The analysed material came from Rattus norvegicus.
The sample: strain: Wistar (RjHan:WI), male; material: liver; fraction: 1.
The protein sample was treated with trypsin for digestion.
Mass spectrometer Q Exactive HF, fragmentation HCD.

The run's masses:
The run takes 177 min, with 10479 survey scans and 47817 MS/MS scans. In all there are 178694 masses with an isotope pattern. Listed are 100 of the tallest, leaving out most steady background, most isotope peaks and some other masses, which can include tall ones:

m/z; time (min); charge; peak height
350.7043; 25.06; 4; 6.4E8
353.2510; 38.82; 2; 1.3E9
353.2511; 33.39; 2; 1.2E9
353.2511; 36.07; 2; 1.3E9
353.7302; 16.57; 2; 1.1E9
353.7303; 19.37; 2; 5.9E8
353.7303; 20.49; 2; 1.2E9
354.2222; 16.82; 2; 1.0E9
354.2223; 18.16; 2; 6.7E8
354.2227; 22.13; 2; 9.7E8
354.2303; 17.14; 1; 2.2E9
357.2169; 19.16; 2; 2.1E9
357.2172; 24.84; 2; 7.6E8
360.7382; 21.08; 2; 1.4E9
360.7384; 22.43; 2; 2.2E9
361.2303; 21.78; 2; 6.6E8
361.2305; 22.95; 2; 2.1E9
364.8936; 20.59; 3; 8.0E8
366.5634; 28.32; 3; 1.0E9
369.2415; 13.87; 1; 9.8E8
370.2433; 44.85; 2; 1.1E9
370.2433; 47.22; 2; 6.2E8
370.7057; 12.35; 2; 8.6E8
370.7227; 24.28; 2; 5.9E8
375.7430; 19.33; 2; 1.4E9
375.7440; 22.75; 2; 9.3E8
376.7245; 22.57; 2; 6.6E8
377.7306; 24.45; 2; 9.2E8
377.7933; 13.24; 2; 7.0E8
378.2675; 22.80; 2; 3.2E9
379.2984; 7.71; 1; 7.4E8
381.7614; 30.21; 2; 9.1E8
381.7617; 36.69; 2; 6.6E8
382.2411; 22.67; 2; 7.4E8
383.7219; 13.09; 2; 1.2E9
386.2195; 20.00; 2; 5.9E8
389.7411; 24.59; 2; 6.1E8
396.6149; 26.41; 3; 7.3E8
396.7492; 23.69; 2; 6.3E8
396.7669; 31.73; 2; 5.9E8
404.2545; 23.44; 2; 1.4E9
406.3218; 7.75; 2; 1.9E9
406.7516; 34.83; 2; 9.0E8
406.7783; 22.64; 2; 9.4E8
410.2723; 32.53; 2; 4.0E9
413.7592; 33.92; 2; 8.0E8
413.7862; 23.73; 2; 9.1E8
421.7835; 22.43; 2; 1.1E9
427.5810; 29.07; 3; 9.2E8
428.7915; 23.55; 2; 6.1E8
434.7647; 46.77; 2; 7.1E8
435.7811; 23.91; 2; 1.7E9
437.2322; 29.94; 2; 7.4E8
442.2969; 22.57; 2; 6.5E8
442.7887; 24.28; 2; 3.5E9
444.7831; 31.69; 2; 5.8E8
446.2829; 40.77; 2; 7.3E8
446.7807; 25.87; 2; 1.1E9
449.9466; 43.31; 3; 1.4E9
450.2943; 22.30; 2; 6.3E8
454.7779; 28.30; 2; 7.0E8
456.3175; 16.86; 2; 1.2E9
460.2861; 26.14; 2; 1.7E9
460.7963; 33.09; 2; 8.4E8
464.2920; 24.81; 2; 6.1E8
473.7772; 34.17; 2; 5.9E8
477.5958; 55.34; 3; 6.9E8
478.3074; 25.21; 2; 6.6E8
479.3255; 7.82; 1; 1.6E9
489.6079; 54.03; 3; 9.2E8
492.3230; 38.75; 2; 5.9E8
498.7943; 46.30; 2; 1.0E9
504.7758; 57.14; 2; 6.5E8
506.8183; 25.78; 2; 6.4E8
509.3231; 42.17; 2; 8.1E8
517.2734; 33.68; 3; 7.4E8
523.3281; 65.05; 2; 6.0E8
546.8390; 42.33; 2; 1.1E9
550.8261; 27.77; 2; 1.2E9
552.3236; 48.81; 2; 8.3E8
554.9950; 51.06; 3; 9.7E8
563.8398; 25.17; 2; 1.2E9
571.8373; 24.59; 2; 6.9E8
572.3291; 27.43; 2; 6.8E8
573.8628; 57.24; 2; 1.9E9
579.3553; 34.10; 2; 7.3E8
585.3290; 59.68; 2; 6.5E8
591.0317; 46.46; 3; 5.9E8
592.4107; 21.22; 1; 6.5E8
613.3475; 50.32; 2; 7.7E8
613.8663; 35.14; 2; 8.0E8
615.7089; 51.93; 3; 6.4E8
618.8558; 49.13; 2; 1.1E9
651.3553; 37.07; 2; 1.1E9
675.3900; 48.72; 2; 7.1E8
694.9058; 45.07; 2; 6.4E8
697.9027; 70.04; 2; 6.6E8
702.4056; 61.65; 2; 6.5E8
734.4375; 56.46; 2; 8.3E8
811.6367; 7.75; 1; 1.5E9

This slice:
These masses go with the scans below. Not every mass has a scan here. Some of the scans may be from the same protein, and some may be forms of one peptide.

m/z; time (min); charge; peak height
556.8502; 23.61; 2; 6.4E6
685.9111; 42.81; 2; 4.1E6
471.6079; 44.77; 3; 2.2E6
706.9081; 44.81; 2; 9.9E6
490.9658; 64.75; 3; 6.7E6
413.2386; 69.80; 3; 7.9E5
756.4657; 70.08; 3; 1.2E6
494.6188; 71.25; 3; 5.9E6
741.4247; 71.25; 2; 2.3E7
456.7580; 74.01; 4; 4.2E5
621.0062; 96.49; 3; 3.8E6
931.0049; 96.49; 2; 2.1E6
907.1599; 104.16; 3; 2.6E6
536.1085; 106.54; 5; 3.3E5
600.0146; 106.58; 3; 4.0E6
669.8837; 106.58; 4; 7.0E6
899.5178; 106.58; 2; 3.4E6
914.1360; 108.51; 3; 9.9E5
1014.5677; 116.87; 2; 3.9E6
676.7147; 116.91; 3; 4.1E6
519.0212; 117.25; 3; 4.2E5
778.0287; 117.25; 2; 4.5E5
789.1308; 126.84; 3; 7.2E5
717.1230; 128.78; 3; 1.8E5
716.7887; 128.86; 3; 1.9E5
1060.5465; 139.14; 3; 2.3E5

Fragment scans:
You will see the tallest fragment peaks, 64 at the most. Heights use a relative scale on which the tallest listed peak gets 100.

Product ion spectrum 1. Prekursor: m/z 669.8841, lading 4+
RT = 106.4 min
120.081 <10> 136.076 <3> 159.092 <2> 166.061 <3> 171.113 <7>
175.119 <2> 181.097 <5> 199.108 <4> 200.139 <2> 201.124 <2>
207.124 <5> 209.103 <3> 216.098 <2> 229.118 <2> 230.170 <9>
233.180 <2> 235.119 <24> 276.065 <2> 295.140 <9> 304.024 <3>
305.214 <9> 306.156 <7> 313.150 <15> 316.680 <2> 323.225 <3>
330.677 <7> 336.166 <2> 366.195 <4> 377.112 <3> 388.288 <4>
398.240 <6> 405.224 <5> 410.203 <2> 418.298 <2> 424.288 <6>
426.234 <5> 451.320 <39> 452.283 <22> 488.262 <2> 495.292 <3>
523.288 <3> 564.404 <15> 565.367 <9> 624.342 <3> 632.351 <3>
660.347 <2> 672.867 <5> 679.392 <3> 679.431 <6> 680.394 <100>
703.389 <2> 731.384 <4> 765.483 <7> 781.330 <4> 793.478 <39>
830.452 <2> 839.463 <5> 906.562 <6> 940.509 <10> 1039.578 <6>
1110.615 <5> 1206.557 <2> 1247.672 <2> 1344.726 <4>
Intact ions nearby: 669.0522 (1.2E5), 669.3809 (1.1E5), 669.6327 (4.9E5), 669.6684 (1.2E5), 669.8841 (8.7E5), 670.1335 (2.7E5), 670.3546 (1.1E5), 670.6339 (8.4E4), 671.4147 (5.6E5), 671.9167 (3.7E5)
Likeliest peptide: (tmtpro)-FIDLIPTNLPHAVTC(cam)DIK(tmtpro) as its M+1 isotope (prob. 0.99)
Peak identities:
120.081,imm. F
171.113,internal AV
181.097,internal PT-H2O
199.108,internal PT
201.124,internal VT
207.124,internal PH-CO
209.103,internal HA
216.098,internal TN
229.118,internal ID
235.119,internal PH
276.065,internal C(cam)D
295.140,internal PTN-H2O
305.214,intact tag
306.156,internal PHA
313.150,internal PTN
377.112,internal TC(cam)D
405.224,internal PHAV
424.288,a1
426.234,internal IPTN
451.320,y1
452.283,b1
523.288,internal PTNLP
564.404,y2
565.367,b2
624.342,y8++
660.347,internal PTNLPH
672.867,y9++
679.431,y3
680.394,b3
765.483,a4
793.478,b4
839.463,y4
906.562,b5
940.509,y5
1039.578,y6
1110.615,y7
1247.672,y8
1344.726,y9

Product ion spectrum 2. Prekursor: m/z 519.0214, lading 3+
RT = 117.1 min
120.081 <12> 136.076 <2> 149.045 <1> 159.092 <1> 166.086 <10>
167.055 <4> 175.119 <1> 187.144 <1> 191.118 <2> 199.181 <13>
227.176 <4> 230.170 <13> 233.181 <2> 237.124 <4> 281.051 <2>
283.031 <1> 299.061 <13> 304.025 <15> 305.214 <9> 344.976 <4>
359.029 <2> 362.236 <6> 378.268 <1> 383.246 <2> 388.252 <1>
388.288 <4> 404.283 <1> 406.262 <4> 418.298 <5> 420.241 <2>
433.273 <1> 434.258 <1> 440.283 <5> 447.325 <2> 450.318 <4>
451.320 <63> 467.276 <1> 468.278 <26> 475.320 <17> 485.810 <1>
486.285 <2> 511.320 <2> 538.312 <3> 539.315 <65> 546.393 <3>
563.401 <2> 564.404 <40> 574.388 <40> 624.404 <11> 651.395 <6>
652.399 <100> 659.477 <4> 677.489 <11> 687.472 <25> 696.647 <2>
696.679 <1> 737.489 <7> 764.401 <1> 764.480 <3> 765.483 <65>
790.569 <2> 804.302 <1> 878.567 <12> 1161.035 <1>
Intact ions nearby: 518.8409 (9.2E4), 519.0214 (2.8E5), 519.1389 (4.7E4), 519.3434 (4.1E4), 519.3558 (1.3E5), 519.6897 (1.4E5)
Likeliest peptide: (tmtpro)-YALLLLLK(tmtpro) (prob. 0.99)
Peak identities:
136.076,imm. Y
199.181,internal LL-CO
227.176,internal LL
305.214,intact tag
440.283,a1
451.320,y1
468.278,b1
511.320,a2
539.315,b2
546.393,y2-H2O
564.404,y2
624.404,a3
652.399,b3
659.477,y3-H2O
677.489,y3
737.489,a4
765.483,b4
790.569,y4
878.567,b5

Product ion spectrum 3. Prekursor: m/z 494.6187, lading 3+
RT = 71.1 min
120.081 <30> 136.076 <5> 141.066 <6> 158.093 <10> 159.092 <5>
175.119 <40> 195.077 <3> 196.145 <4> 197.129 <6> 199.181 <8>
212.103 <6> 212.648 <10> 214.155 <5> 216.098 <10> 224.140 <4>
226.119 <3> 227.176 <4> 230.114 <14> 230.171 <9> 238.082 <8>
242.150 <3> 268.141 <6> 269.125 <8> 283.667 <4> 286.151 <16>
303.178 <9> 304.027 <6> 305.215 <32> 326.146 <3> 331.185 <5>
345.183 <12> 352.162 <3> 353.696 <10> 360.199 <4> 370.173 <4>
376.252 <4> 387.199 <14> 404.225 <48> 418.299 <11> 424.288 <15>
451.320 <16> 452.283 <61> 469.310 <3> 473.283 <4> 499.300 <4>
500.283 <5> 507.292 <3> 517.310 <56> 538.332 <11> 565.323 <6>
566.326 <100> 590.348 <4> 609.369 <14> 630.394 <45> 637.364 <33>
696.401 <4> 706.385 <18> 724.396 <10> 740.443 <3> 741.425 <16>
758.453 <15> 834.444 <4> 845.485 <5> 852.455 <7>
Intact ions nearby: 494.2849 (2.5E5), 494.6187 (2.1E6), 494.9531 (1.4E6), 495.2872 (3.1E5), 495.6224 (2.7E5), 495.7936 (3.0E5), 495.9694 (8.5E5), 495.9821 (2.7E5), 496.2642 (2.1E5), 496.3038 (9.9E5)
Likeliest peptide: (tmtpro)-FNASQLITQR (prob. 0.99)
Peak identities:
120.081,imm. F
158.093,y1-NH3
175.119,y1
199.181,internal LI-CO
212.103,internal TQ-H2O
214.155,internal QL-CO
216.098,internal SQ
227.176,internal LI
230.114,internal TQ
242.150,internal QL
286.151,y2-NH3
303.178,y2
305.215,intact tag
387.199,y3-NH3
404.225,y3
424.288,a1
452.283,b1
499.300,y4-H2O
500.283,y4-NH3
517.310,y4
538.332,a2
566.326,b2
609.369,a3
630.394,y5
637.364,b3
696.401,a4
706.385,b4-H2O
724.396,b4
740.443,y6-H2O
741.425,y6-NH3
758.453,y6
834.444,b5-H2O
845.485,y7
852.455,b5

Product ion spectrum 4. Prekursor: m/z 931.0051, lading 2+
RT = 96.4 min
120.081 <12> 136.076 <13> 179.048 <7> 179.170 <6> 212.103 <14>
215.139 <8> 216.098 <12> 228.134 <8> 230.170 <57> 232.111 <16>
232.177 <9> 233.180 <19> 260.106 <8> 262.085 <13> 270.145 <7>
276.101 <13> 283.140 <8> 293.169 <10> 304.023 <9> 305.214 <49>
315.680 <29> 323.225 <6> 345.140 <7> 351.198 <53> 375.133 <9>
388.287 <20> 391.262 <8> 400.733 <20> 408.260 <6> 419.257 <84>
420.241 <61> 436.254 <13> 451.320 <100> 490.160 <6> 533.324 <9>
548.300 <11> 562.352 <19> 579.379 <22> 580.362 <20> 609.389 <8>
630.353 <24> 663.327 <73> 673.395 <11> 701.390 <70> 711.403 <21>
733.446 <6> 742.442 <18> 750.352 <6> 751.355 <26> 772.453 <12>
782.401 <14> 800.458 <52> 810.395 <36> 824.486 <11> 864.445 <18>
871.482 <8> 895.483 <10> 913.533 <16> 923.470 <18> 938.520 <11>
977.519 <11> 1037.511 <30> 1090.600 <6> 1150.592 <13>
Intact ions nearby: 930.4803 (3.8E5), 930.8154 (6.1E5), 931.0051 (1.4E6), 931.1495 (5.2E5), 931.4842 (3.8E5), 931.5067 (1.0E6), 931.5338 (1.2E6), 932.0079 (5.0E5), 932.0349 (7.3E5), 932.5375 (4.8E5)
Likeliest peptide: (tmtpro)-DQDFLNLMEK(tmtpro) (prob. 0.98)
Peak identities:
120.081,imm. F
305.214,intact tag
420.241,b1
451.320,y1
548.300,b2
562.352,y2-H2O
580.362,y2
663.327,b3
711.403,y3
782.401,a4
810.395,b4
824.486,y4

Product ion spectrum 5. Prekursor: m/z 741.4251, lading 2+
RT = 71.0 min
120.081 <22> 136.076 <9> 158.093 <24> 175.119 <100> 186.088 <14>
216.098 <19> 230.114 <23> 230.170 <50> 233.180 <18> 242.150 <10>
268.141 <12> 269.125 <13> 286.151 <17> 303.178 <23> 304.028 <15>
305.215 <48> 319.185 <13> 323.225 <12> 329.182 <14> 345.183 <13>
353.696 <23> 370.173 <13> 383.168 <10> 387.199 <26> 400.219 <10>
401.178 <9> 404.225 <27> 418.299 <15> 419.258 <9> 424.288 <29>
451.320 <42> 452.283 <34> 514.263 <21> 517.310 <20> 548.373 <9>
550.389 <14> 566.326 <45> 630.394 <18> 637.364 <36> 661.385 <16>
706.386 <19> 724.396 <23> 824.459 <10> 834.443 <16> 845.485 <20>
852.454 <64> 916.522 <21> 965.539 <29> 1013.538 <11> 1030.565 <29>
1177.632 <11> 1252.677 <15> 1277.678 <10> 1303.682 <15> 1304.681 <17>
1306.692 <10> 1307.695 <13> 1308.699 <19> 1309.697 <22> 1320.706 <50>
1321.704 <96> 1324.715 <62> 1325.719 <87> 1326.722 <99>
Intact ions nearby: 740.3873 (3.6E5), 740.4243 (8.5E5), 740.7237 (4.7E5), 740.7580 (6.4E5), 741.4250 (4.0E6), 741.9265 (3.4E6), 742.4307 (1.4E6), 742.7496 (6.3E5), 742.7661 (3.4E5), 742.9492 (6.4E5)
The same neutral mass as scan 3, in a different charge state and at about the same time. Shared peaks include that scan's b4, b5, y1, y2, y3, y4, y5 and y7.
Likeliest peptide: (tmtpro)-FNASQLITQR (prob. 0.99)
Peak identities:
120.081,imm. F
158.093,y1-NH3
175.119,y1
286.151,y2-NH3
303.178,y2
305.215,intact tag
329.182,internal SQL
387.199,y3-NH3
400.219,internal ASQL
401.178,internal NASQ
404.225,y3
424.288,a1
452.283,b1
517.310,y4
566.326,b2
630.394,y5
637.364,b3
706.386,b4-H2O
724.396,b4
824.459,a5
834.443,b5-H2O
845.485,y7
852.454,b5
916.522,y8
965.539,b6
1013.538,y9-NH3
1030.565,y9

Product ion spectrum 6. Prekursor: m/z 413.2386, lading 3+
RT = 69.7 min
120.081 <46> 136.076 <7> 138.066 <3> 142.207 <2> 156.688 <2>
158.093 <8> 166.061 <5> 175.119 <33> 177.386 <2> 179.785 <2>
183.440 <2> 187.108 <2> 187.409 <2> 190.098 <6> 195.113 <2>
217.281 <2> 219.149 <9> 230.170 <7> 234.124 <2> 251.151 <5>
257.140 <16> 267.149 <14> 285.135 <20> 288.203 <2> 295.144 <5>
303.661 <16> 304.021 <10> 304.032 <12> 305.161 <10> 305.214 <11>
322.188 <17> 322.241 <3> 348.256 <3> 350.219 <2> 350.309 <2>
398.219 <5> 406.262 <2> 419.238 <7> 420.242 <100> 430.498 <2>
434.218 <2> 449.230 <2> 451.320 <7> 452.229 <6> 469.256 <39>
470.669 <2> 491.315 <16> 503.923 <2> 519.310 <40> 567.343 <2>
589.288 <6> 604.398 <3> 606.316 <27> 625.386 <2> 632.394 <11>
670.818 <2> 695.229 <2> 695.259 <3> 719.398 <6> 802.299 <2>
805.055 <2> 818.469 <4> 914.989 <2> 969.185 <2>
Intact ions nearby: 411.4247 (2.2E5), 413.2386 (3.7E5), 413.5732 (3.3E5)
Likeliest peptide: (tmtpro)-DVIHFFR (prob. 0.99)
Peak identities:
120.081,imm. F
158.093,y1-NH3
175.119,y1
251.151,internal IH
257.140,internal HF-CO
267.149,internal FF-CO
285.135,internal HF
295.144,internal FF
303.661,y4++
305.161,y2-NH3
305.214,intact tag
322.188,y2
350.219,internal VIH
398.219,internal IHF
420.242,b1
452.229,y3-NH3
469.256,y3
491.315,a2
519.310,b2
589.288,y4-NH3
604.398,a3
606.316,y4
632.394,b3
719.398,y5
818.469,y6

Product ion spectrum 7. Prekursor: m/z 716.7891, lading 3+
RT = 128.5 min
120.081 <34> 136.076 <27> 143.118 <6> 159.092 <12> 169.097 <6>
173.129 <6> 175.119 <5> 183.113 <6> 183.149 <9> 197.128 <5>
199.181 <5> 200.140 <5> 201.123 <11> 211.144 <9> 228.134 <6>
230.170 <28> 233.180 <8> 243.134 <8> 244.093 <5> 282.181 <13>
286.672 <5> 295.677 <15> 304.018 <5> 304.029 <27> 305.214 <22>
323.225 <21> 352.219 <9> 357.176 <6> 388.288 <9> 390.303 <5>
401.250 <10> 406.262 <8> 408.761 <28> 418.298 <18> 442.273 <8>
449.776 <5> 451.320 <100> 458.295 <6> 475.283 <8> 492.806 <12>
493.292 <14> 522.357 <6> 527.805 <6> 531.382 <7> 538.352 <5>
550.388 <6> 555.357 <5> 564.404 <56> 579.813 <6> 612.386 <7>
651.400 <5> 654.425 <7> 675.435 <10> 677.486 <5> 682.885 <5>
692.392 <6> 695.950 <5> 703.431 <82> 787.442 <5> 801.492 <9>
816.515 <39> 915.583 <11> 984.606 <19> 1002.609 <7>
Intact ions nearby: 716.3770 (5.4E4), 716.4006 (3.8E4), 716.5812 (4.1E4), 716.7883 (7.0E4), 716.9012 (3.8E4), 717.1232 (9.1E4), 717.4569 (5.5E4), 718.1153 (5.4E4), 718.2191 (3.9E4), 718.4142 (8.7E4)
Likeliest peptide: (tmtpro)-TSPLLVSLIENILK(tmtpro) (prob. 0.99)
Peak identities:
305.214,intact tag
357.176,internal IEN
406.262,b1
451.320,y1
475.283,b2-H2O
493.292,b2
564.404,y2
675.435,a4
677.486,y3
703.431,b4
816.515,b5
915.583,b6
984.606,b7-H2O
1002.609,b7

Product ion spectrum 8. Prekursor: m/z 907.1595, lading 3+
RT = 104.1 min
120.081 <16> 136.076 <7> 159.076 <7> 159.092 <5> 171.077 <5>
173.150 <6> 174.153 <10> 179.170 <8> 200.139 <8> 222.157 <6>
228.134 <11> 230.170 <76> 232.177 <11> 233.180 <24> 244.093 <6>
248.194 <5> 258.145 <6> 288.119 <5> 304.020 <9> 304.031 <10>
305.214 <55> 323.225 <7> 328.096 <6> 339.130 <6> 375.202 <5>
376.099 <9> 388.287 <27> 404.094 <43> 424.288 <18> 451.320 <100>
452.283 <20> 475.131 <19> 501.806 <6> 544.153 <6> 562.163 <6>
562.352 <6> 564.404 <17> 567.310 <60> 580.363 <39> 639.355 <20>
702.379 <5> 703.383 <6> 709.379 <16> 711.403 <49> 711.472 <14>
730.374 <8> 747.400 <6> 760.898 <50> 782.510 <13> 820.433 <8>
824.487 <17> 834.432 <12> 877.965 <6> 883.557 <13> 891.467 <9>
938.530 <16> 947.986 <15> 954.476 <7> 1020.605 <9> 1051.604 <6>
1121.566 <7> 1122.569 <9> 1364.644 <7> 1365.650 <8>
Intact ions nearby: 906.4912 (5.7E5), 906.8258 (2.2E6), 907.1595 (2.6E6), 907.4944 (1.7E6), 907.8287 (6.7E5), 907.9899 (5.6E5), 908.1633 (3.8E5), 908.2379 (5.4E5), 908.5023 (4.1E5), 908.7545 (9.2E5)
Likeliest peptide: (tmtpro)-FDYK(tmtpro)DQDFLNLMEK(tmtpro) as its M+1 isotope (prob. 0.99)
Peak identities:
120.081,imm. F
136.076,imm. Y
200.139,internal LN-CO
228.134,internal LN
244.093,internal DQ
305.214,intact tag
375.202,internal FLN
424.288,a1
451.320,y1
452.283,b1
562.352,y2-H2O
567.310,b2
580.363,y2
639.355,b5++
702.379,a3
703.383,b6++
711.403,y3
730.374,b3
760.898,b7++
824.487,y4
834.432,b8++
938.530,y5
947.986,b10++

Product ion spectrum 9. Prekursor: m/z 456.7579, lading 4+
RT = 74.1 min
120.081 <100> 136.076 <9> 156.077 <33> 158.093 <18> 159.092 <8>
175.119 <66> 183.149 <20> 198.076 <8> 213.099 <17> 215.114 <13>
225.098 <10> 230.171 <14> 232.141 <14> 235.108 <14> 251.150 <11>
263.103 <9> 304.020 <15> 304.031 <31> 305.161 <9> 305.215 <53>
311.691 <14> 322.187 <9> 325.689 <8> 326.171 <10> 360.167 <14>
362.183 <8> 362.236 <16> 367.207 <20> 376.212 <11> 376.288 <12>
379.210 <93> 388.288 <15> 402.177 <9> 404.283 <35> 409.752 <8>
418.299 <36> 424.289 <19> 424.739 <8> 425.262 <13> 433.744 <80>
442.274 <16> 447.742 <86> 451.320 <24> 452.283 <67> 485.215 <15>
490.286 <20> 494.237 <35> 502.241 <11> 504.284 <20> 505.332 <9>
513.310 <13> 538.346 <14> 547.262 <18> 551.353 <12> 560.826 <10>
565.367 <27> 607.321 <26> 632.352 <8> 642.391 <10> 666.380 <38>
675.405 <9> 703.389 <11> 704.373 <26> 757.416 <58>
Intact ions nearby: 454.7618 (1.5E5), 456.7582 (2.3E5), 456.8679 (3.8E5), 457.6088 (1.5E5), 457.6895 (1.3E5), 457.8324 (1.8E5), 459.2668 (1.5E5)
Likeliest peptide: (tmtpro)-LSHDHLLPLDFGR (prob. 0.99)
Peak identities:
120.081,imm. F
158.093,y1-NH3
175.119,y1
215.114,y2-NH3
225.098,internal SH
232.141,y2
235.108,internal DF-CO
251.150,internal HL
263.103,internal DF
305.215,intact tag
326.171,internal PLD
362.183,y3-NH3
379.210,y3
418.299,b1
447.742,b5++
494.237,y4
504.284,b6++
505.332,b2
560.826,b7++
607.321,y5
642.391,b3
704.373,y6
757.416,b4

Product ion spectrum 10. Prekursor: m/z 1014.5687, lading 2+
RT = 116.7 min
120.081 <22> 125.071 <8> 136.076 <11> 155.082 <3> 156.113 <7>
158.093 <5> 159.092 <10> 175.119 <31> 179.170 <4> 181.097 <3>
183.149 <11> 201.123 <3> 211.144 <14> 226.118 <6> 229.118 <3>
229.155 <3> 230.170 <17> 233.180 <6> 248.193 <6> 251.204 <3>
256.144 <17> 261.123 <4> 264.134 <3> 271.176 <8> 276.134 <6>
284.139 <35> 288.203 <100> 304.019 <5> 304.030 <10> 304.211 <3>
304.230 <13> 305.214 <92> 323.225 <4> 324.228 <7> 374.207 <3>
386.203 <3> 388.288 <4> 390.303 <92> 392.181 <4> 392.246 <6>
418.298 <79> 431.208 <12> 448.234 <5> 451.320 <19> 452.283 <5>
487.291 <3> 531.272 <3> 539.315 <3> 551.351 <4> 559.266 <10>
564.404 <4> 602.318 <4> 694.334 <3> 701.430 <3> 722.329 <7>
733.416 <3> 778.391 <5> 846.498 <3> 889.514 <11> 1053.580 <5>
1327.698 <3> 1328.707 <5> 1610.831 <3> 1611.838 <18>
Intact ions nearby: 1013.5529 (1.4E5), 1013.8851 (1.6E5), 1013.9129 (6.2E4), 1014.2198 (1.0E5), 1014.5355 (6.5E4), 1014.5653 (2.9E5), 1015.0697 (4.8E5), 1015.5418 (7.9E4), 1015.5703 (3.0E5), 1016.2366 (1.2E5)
Likeliest peptide: (tmtpro)-IPWFQYPIIYDIR (prob. 0.90)
Peak identities:
120.081,imm. F
136.076,imm. Y
158.093,y1-NH3
159.092,imm. W
175.119,y1
183.149,internal PI-CO
201.123,internal DI-CO
211.144,internal PI
229.118,internal DI
256.144,internal PW-CO
261.123,internal YP
271.176,y2-NH3
276.134,internal FQ
284.139,internal PW
288.203,y2
305.214,intact tag
324.228,internal PII
374.207,internal YPI
386.203,y3-NH3
390.303,a1
392.181,internal IYD
418.298,b1
431.208,internal PWF
487.291,internal YPII
559.266,internal PWFQ
602.318,internal PIIYD
701.430,b3
722.329,internal PWFQY
889.514,y7
1327.698,y10
1610.831,y12

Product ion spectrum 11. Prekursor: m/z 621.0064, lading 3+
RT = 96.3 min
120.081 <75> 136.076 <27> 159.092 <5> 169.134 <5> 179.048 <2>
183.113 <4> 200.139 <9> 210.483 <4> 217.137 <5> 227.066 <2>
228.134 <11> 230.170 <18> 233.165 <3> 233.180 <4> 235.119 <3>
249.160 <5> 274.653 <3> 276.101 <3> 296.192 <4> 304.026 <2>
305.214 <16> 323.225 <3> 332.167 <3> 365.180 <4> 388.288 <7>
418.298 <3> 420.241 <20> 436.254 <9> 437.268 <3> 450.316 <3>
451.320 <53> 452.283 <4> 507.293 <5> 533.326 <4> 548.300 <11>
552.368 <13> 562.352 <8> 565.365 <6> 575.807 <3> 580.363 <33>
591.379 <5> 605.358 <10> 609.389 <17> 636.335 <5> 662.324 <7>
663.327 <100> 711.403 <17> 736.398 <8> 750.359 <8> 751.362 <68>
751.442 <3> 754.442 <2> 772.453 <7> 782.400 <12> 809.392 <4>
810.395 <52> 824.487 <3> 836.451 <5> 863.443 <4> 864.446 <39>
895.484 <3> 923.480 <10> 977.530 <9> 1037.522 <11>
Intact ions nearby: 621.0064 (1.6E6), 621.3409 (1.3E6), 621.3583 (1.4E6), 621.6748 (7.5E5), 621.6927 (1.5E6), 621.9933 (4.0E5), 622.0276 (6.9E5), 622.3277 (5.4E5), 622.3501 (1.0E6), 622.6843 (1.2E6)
The same neutral mass as scan 4, in a different charge state and at about the same time. Shared peaks include that scan's b1, b2, b3, b4, y1, y2, y3 and y4.
Likeliest peptide: (tmtpro)-DQDFLNLMEK(tmtpro) (prob. 0.99)
Peak identities:
120.081,imm. F
200.139,internal LN-CO
228.134,internal LN
305.214,intact tag
420.241,b1
451.320,y1
548.300,b2
562.352,y2-H2O
580.363,y2
663.327,b3
711.403,y3
782.400,a4
810.395,b4
824.487,y4
895.484,a5
923.480,b5
1037.522,b6

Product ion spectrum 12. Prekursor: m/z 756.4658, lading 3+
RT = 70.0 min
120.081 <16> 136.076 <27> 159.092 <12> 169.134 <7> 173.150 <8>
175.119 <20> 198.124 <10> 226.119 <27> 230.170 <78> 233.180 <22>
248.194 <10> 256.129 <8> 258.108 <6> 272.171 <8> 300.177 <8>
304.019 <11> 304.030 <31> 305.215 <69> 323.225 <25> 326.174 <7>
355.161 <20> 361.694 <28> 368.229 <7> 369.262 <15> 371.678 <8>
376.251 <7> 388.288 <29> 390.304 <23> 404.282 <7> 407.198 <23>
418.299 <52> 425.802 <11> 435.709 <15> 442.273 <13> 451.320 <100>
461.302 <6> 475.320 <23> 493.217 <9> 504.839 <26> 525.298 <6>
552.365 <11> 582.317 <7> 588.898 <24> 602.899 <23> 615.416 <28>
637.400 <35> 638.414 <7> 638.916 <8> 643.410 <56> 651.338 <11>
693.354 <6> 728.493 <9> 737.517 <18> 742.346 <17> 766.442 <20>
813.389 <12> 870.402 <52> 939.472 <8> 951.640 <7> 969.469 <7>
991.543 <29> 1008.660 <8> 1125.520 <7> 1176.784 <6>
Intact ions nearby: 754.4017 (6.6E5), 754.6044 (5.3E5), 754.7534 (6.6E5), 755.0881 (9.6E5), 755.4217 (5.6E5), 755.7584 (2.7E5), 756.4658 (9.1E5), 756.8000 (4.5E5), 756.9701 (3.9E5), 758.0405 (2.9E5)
Likeliest peptide: (tmtpro)-K(tmtpro)LTGPVAPQEWK(tmtpro) as its M+1 isotope (prob. 0.99)
Peak identities:
159.092,imm. W
256.129,internal TGP
305.215,intact tag
355.161,internal PQE
369.262,b1++
425.802,b2++
451.320,y1
504.839,b4++
602.899,b6++
637.400,y2
638.414,b7++
638.916,b7++ M+1
737.517,b1
766.442,y3
951.640,b3

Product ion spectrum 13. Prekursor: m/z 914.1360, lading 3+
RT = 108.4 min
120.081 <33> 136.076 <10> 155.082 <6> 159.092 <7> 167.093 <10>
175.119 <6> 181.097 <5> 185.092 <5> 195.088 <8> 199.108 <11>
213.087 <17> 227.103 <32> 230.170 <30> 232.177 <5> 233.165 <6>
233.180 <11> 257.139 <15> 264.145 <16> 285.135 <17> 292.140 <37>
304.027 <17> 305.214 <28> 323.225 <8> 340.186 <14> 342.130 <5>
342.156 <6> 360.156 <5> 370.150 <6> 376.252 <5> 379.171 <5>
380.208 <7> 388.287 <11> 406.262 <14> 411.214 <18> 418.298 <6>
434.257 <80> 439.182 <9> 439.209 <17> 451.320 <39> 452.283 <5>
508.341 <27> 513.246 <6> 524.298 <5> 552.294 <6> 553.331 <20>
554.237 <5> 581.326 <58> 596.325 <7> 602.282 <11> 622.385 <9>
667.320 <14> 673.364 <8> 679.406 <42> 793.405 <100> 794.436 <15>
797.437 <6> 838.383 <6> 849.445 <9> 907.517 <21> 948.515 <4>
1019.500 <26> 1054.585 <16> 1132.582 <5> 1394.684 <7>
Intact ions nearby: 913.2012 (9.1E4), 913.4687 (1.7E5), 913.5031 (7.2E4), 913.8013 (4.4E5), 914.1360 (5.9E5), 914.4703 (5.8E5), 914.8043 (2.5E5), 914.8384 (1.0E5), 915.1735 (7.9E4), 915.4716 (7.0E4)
Likeliest peptide: (tmtpro)-EFPDPEIFDPGHFLDGNGK(tmtpro) as its M+1 isotope (prob. 0.99)
Peak identities:
120.081,imm. F
155.082,internal PG
167.093,internal GH-CO
185.092,internal PD-CO
195.088,internal GH
199.108,internal PE-CO
213.087,internal PD
227.103,internal PE
257.139,internal HF-CO
285.135,internal HF
292.140,internal PGH
305.214,intact tag
340.186,internal PEI
342.130,internal DPE
342.156,internal GHF
360.156,internal FPD
406.262,a1
434.257,b1
439.182,internal PDPE
439.209,internal PGHF
451.320,y1
508.341,y2
513.246,internal HFLD
552.294,internal PGHFL
553.331,a2
581.326,b2
596.325,y8++
602.282,internal PEIFD
622.385,y3
667.320,internal PGHFLD
673.364,y10++
679.406,y4
793.405,b4
794.436,y5
907.517,y6
1019.500,b6
1054.585,y7
1132.582,b7
1394.684,b9

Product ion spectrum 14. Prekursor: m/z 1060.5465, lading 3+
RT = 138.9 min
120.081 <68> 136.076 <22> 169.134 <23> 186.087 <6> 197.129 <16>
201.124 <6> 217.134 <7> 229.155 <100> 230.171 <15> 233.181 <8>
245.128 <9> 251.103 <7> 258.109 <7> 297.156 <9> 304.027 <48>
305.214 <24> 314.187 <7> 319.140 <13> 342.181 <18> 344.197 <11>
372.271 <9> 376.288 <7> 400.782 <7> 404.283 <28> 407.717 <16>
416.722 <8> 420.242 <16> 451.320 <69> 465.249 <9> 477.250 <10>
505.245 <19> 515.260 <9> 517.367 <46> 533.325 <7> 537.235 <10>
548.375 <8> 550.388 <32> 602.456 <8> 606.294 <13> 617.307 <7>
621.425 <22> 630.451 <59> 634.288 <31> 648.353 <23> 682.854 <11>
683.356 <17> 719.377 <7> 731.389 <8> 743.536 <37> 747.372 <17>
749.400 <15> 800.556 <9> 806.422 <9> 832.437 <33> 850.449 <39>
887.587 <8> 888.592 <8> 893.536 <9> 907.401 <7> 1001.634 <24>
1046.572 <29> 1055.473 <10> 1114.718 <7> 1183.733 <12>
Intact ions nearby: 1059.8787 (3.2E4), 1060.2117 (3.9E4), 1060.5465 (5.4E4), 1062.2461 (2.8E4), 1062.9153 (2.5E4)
Likeliest peptide: (tmtpro)-DIDTTPVFNGFASLPPFYELC(cam)FIPL as its M+2 isotope (prob. 0.90)
Peak identities:
120.081,imm. F
136.076,imm. Y
229.155,y2
305.214,intact tag
319.140,internal FNG
342.181,internal PPF
344.197,internal PVF
420.242,b1
505.245,internal PPFY
515.260,internal PVFNG
533.325,b2
537.235,internal PFYE
634.288,internal PPFYE
648.353,b3
731.389,b4-H2O
747.372,internal PPFYEL
749.400,b4
832.437,b5-H2O
850.449,b5
1046.572,b7

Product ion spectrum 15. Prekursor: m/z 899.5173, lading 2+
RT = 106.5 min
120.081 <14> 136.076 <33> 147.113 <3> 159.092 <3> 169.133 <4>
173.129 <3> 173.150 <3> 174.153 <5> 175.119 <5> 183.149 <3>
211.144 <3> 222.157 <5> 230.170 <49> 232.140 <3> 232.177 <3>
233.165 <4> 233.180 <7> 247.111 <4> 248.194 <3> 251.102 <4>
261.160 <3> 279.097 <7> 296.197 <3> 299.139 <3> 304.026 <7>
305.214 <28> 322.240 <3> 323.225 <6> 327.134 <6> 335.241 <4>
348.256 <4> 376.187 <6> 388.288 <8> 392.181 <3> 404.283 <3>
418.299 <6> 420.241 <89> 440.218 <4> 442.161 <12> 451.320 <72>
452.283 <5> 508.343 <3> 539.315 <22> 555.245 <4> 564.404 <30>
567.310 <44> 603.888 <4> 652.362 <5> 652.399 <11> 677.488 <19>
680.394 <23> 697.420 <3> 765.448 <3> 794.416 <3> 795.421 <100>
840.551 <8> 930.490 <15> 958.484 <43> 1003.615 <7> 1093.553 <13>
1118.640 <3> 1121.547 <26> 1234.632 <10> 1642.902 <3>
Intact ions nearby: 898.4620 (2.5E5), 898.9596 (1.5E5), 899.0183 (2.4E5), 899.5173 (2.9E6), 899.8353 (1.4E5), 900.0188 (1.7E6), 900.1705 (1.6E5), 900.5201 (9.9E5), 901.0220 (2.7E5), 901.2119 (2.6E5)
Likeliest peptide: (tmtpro)-DFIDYYLIK(tmtpro) (prob. 0.99)
Peak identities:
120.081,imm. F
136.076,imm. Y
233.165,internal FI-CO
251.102,internal DY-CO
261.160,internal FI
279.097,internal DY
299.139,internal YY-CO
305.214,intact tag
327.134,internal YY
376.187,internal FID
392.181,internal IDY
420.241,b1
440.218,internal YYL
442.161,internal DYY
451.320,y1
539.315,a2
555.245,internal IDYY
564.404,y2
567.310,b2
652.399,a3
677.488,y3
680.394,b3
795.421,b4
840.551,y4
930.490,a5
958.484,b5
1003.615,y5
1093.553,a6
1118.640,y6
1121.547,b6
1234.632,b7

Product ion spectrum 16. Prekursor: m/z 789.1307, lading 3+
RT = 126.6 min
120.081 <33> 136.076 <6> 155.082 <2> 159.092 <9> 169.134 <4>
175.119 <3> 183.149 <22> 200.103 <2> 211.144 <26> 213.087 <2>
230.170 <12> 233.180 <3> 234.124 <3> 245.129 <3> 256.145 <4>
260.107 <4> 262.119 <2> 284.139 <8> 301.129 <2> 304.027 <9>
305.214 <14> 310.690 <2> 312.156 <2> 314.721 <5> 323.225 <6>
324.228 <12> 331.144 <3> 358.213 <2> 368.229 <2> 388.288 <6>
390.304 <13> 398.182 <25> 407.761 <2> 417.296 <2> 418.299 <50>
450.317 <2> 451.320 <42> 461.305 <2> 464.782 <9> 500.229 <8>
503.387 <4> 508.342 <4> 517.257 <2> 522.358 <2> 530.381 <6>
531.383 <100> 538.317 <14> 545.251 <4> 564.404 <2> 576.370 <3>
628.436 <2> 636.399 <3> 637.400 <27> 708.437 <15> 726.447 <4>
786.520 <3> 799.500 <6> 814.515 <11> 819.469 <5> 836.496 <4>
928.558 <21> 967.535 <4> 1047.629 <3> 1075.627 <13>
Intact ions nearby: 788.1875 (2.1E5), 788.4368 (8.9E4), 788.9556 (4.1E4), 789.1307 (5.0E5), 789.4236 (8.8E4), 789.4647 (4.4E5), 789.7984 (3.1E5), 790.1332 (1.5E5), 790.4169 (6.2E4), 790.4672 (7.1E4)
Likeliest peptide: no confident match

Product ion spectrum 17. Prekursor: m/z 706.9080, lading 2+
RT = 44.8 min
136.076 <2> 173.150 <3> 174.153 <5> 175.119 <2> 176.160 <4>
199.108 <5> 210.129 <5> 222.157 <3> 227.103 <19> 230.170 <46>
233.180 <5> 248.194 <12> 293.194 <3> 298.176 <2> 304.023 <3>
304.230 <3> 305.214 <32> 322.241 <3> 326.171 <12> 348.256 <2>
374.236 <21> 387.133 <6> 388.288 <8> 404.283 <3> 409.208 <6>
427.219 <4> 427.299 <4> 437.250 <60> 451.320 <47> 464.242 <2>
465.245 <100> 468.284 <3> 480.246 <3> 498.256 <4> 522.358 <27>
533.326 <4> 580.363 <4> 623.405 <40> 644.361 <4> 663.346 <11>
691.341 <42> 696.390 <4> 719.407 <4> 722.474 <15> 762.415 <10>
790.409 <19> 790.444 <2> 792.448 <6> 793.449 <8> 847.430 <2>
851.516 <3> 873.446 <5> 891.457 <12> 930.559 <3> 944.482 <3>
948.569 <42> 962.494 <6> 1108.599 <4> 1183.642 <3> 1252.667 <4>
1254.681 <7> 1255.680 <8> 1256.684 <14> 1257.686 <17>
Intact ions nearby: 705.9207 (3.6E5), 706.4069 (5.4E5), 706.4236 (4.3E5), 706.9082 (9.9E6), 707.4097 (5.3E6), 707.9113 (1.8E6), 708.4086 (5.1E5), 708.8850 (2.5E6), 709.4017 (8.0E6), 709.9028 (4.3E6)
Likeliest peptide: (tmtpro)-C(cam)PEVTAK(tmtpro) (prob. 0.99)
Peak identities:
199.108,internal PE-CO
227.103,internal PE
305.214,intact tag
326.171,internal PEV
427.219,internal PEVT
437.250,a1
451.320,y1
465.245,b1
498.256,internal PEVTA
522.358,y2
623.405,y3
663.346,a3
691.341,b3
722.474,y4
762.415,a4
790.409,b4
851.516,y5
873.446,b5-H2O
891.457,b5
930.559,y6-H2O
944.482,b6-H2O
948.569,y6
962.494,b6

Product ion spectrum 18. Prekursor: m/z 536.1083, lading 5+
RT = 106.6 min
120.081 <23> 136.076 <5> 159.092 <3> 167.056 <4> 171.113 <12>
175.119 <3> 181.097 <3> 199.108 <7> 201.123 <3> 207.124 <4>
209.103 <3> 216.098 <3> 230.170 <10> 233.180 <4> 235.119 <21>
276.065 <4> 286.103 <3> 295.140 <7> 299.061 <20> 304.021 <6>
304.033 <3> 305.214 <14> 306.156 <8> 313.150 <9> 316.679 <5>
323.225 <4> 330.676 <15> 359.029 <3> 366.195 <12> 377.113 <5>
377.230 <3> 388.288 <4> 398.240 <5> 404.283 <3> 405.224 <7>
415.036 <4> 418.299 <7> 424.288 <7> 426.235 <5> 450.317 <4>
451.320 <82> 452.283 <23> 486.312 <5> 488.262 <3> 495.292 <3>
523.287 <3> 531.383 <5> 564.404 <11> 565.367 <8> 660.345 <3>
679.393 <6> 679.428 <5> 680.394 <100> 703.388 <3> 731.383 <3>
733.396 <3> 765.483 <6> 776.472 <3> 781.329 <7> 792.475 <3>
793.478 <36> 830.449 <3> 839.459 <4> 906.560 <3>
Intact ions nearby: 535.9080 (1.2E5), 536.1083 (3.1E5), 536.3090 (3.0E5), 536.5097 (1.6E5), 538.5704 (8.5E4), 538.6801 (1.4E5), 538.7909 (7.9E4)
Likeliest peptide: (tmtpro)-FIDLIPTNLPHAVTC(cam)DIK(tmtpro) as its M+1 isotope (prob. 0.99)
Peak identities:
120.081,imm. F
171.113,internal AV
181.097,internal PT-H2O
199.108,internal PT
201.123,internal VT
207.124,internal PH-CO
209.103,internal HA
216.098,internal TN
235.119,internal PH
276.065,internal C(cam)D
295.140,internal PTN-H2O
305.214,intact tag
306.156,internal PHA
313.150,internal PTN
377.113,internal TC(cam)D
405.224,internal PHAV
424.288,a1
426.235,internal IPTN
451.320,y1
452.283,b1
523.287,internal PTNLP
564.404,y2
565.367,b2
660.345,internal PTNLPH
679.428,y3
680.394,b3
765.483,a4
793.478,b4
839.459,y4
906.560,b5

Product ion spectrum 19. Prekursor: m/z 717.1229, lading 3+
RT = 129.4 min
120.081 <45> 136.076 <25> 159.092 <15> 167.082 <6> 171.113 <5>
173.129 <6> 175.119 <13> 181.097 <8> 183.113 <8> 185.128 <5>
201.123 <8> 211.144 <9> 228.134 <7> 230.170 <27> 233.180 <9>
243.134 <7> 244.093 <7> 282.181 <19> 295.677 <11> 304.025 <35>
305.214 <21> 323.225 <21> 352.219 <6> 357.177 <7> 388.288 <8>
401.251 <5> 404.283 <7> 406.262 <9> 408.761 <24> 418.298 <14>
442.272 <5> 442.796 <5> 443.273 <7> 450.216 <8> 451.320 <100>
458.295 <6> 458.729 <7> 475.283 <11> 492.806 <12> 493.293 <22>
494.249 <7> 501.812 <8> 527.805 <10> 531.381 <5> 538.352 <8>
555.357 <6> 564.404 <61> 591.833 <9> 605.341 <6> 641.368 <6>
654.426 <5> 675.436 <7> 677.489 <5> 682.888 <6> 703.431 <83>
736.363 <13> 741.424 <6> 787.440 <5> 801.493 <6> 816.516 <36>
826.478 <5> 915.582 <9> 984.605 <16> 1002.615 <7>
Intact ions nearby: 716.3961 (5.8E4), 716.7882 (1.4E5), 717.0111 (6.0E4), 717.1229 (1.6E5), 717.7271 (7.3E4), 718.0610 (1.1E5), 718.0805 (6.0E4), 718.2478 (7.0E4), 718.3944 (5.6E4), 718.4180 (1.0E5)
Likeliest peptide: (tmtpro)-TSPLLVSLIENILK(tmtpro) as its M+1 isotope (prob. 0.99)
Peak identities:
305.214,intact tag
357.177,internal IEN
406.262,b1
451.320,y1
475.283,b2-H2O
493.293,b2
564.404,y2
675.436,a4
677.489,y3
703.431,b4
816.516,b5
915.582,b6
984.605,b7-H2O
1002.615,b7

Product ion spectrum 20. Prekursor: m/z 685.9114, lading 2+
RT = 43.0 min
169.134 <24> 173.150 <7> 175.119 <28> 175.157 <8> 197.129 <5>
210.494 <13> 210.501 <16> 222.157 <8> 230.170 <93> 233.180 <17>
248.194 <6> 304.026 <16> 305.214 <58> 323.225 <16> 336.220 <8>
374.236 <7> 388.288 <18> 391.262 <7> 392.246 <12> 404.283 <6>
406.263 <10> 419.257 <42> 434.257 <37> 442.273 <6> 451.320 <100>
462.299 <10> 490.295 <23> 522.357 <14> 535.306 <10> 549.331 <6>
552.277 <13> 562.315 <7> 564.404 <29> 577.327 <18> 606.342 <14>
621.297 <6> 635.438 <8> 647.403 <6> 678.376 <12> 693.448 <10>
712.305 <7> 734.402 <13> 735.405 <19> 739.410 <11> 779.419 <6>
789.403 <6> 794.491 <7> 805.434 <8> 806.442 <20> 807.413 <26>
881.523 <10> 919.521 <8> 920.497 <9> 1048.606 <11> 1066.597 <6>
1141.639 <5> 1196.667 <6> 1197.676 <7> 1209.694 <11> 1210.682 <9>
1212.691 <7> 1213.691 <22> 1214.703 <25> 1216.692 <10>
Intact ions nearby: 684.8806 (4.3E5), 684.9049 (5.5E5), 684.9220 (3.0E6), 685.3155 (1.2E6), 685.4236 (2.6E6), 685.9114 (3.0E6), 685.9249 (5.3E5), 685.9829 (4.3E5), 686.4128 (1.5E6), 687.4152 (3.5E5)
Likeliest peptide: (tmtpro)-NASTELK(tmtpro) (prob. 0.99)
Peak identities:
305.214,intact tag
391.262,a1
419.257,b1
451.320,y1
462.299,a2
490.295,b2
549.331,a3
564.404,y2
577.327,b3
678.376,b4
693.448,y3
779.419,a5
789.403,b5-H2O
794.491,y4
807.413,b5
881.523,y5
920.497,b6
Likely interfering peptide: (tmtpro)-ETAQAIK(tmtpro) (2+, m/z 684.92): b2 535.306, b3 606.342, y3 635.438, b4 734.402, b5 805.434

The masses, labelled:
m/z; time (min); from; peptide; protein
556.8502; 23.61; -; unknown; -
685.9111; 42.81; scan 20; (tmtpro)-NASTELK(tmtpro); Psmd5
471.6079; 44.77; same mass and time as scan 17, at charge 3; (tmtpro)-C(cam)PEVTAK(tmtpro); Cyp2c6
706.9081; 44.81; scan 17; (tmtpro)-C(cam)PEVTAK(tmtpro); Cyp2c6
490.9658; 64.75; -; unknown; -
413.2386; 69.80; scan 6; (tmtpro)-DVIHFFR; Mre11
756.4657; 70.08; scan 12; (tmtpro)-K(tmtpro)LTGPVAPQEWK(tmtpro) as its M+1 isotope; Tfr2
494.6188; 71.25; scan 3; (tmtpro)-FNASQLITQR; Phb2
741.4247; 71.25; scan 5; (tmtpro)-FNASQLITQR; Phb2
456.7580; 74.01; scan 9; (tmtpro)-LSHDHLLPLDFGR; Tfr2
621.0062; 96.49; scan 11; (tmtpro)-DQDFLNLMEK(tmtpro); Cyp2c6
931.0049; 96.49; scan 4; (tmtpro)-DQDFLNLMEK(tmtpro); Cyp2c6
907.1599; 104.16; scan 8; (tmtpro)-FDYK(tmtpro)DQDFLNLMEK(tmtpro) as its M+1 isotope; Cyp2c6
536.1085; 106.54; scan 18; (tmtpro)-FIDLIPTNLPHAVTC(cam)DIK(tmtpro) as its M+1 isotope; Cyp2c6
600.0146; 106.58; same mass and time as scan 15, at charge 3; (tmtpro)-DFIDYYLIK(tmtpro); Cyp2c6
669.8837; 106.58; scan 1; (tmtpro)-FIDLIPTNLPHAVTC(cam)DIK(tmtpro) as its M+1 isotope; Cyp2c6
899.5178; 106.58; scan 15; (tmtpro)-DFIDYYLIK(tmtpro); Cyp2c6
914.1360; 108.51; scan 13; (tmtpro)-EFPDPEIFDPGHFLDGNGK(tmtpro) as its M+1 isotope; Cyp2c6
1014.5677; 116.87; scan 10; (tmtpro)-IPWFQYPIIYDIR; Phb2
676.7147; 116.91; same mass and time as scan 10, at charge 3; (tmtpro)-IPWFQYPIIYDIR; Phb2
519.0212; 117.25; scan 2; (tmtpro)-YALLLLLK(tmtpro); Cyp2c6
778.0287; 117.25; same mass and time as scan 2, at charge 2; (tmtpro)-YALLLLLK(tmtpro); Cyp2c6
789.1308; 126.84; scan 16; unknown; -
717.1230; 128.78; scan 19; (tmtpro)-TSPLLVSLIENILK(tmtpro) as its M+1 isotope; Tfr2
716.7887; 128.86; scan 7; (tmtpro)-TSPLLVSLIENILK(tmtpro); Tfr2
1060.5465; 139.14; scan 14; (tmtpro)-DIDTTPVFNGFASLPPFYELC(cam)FIPL as its M+2 isotope; Cyp2c6

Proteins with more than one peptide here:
- Scans 1, 2, 4, 8, 11, 13, 14, 15, 17 and 18: 8 peptides of Cytochrome P450 2C6 (Cyp2c6, P05178). These scans cover residues 187-200, 262-270, 308-322, 358-375, 400-418 and 466-490 of its 490 residues.
- Scans 3, 5 and 10: 2 peptides of Prohibitin-2 (Phb2, Q5XIH7). These scans cover residues 72-84 and 148-157 of its 299 residues.
- Scans 7, 9, 12 and 19: 3 peptides of Transferrin receptor protein 2 (Tfr2, B2GUY2). These scans cover residues 365-376, 516-529 and 628-640 of its 798 residues.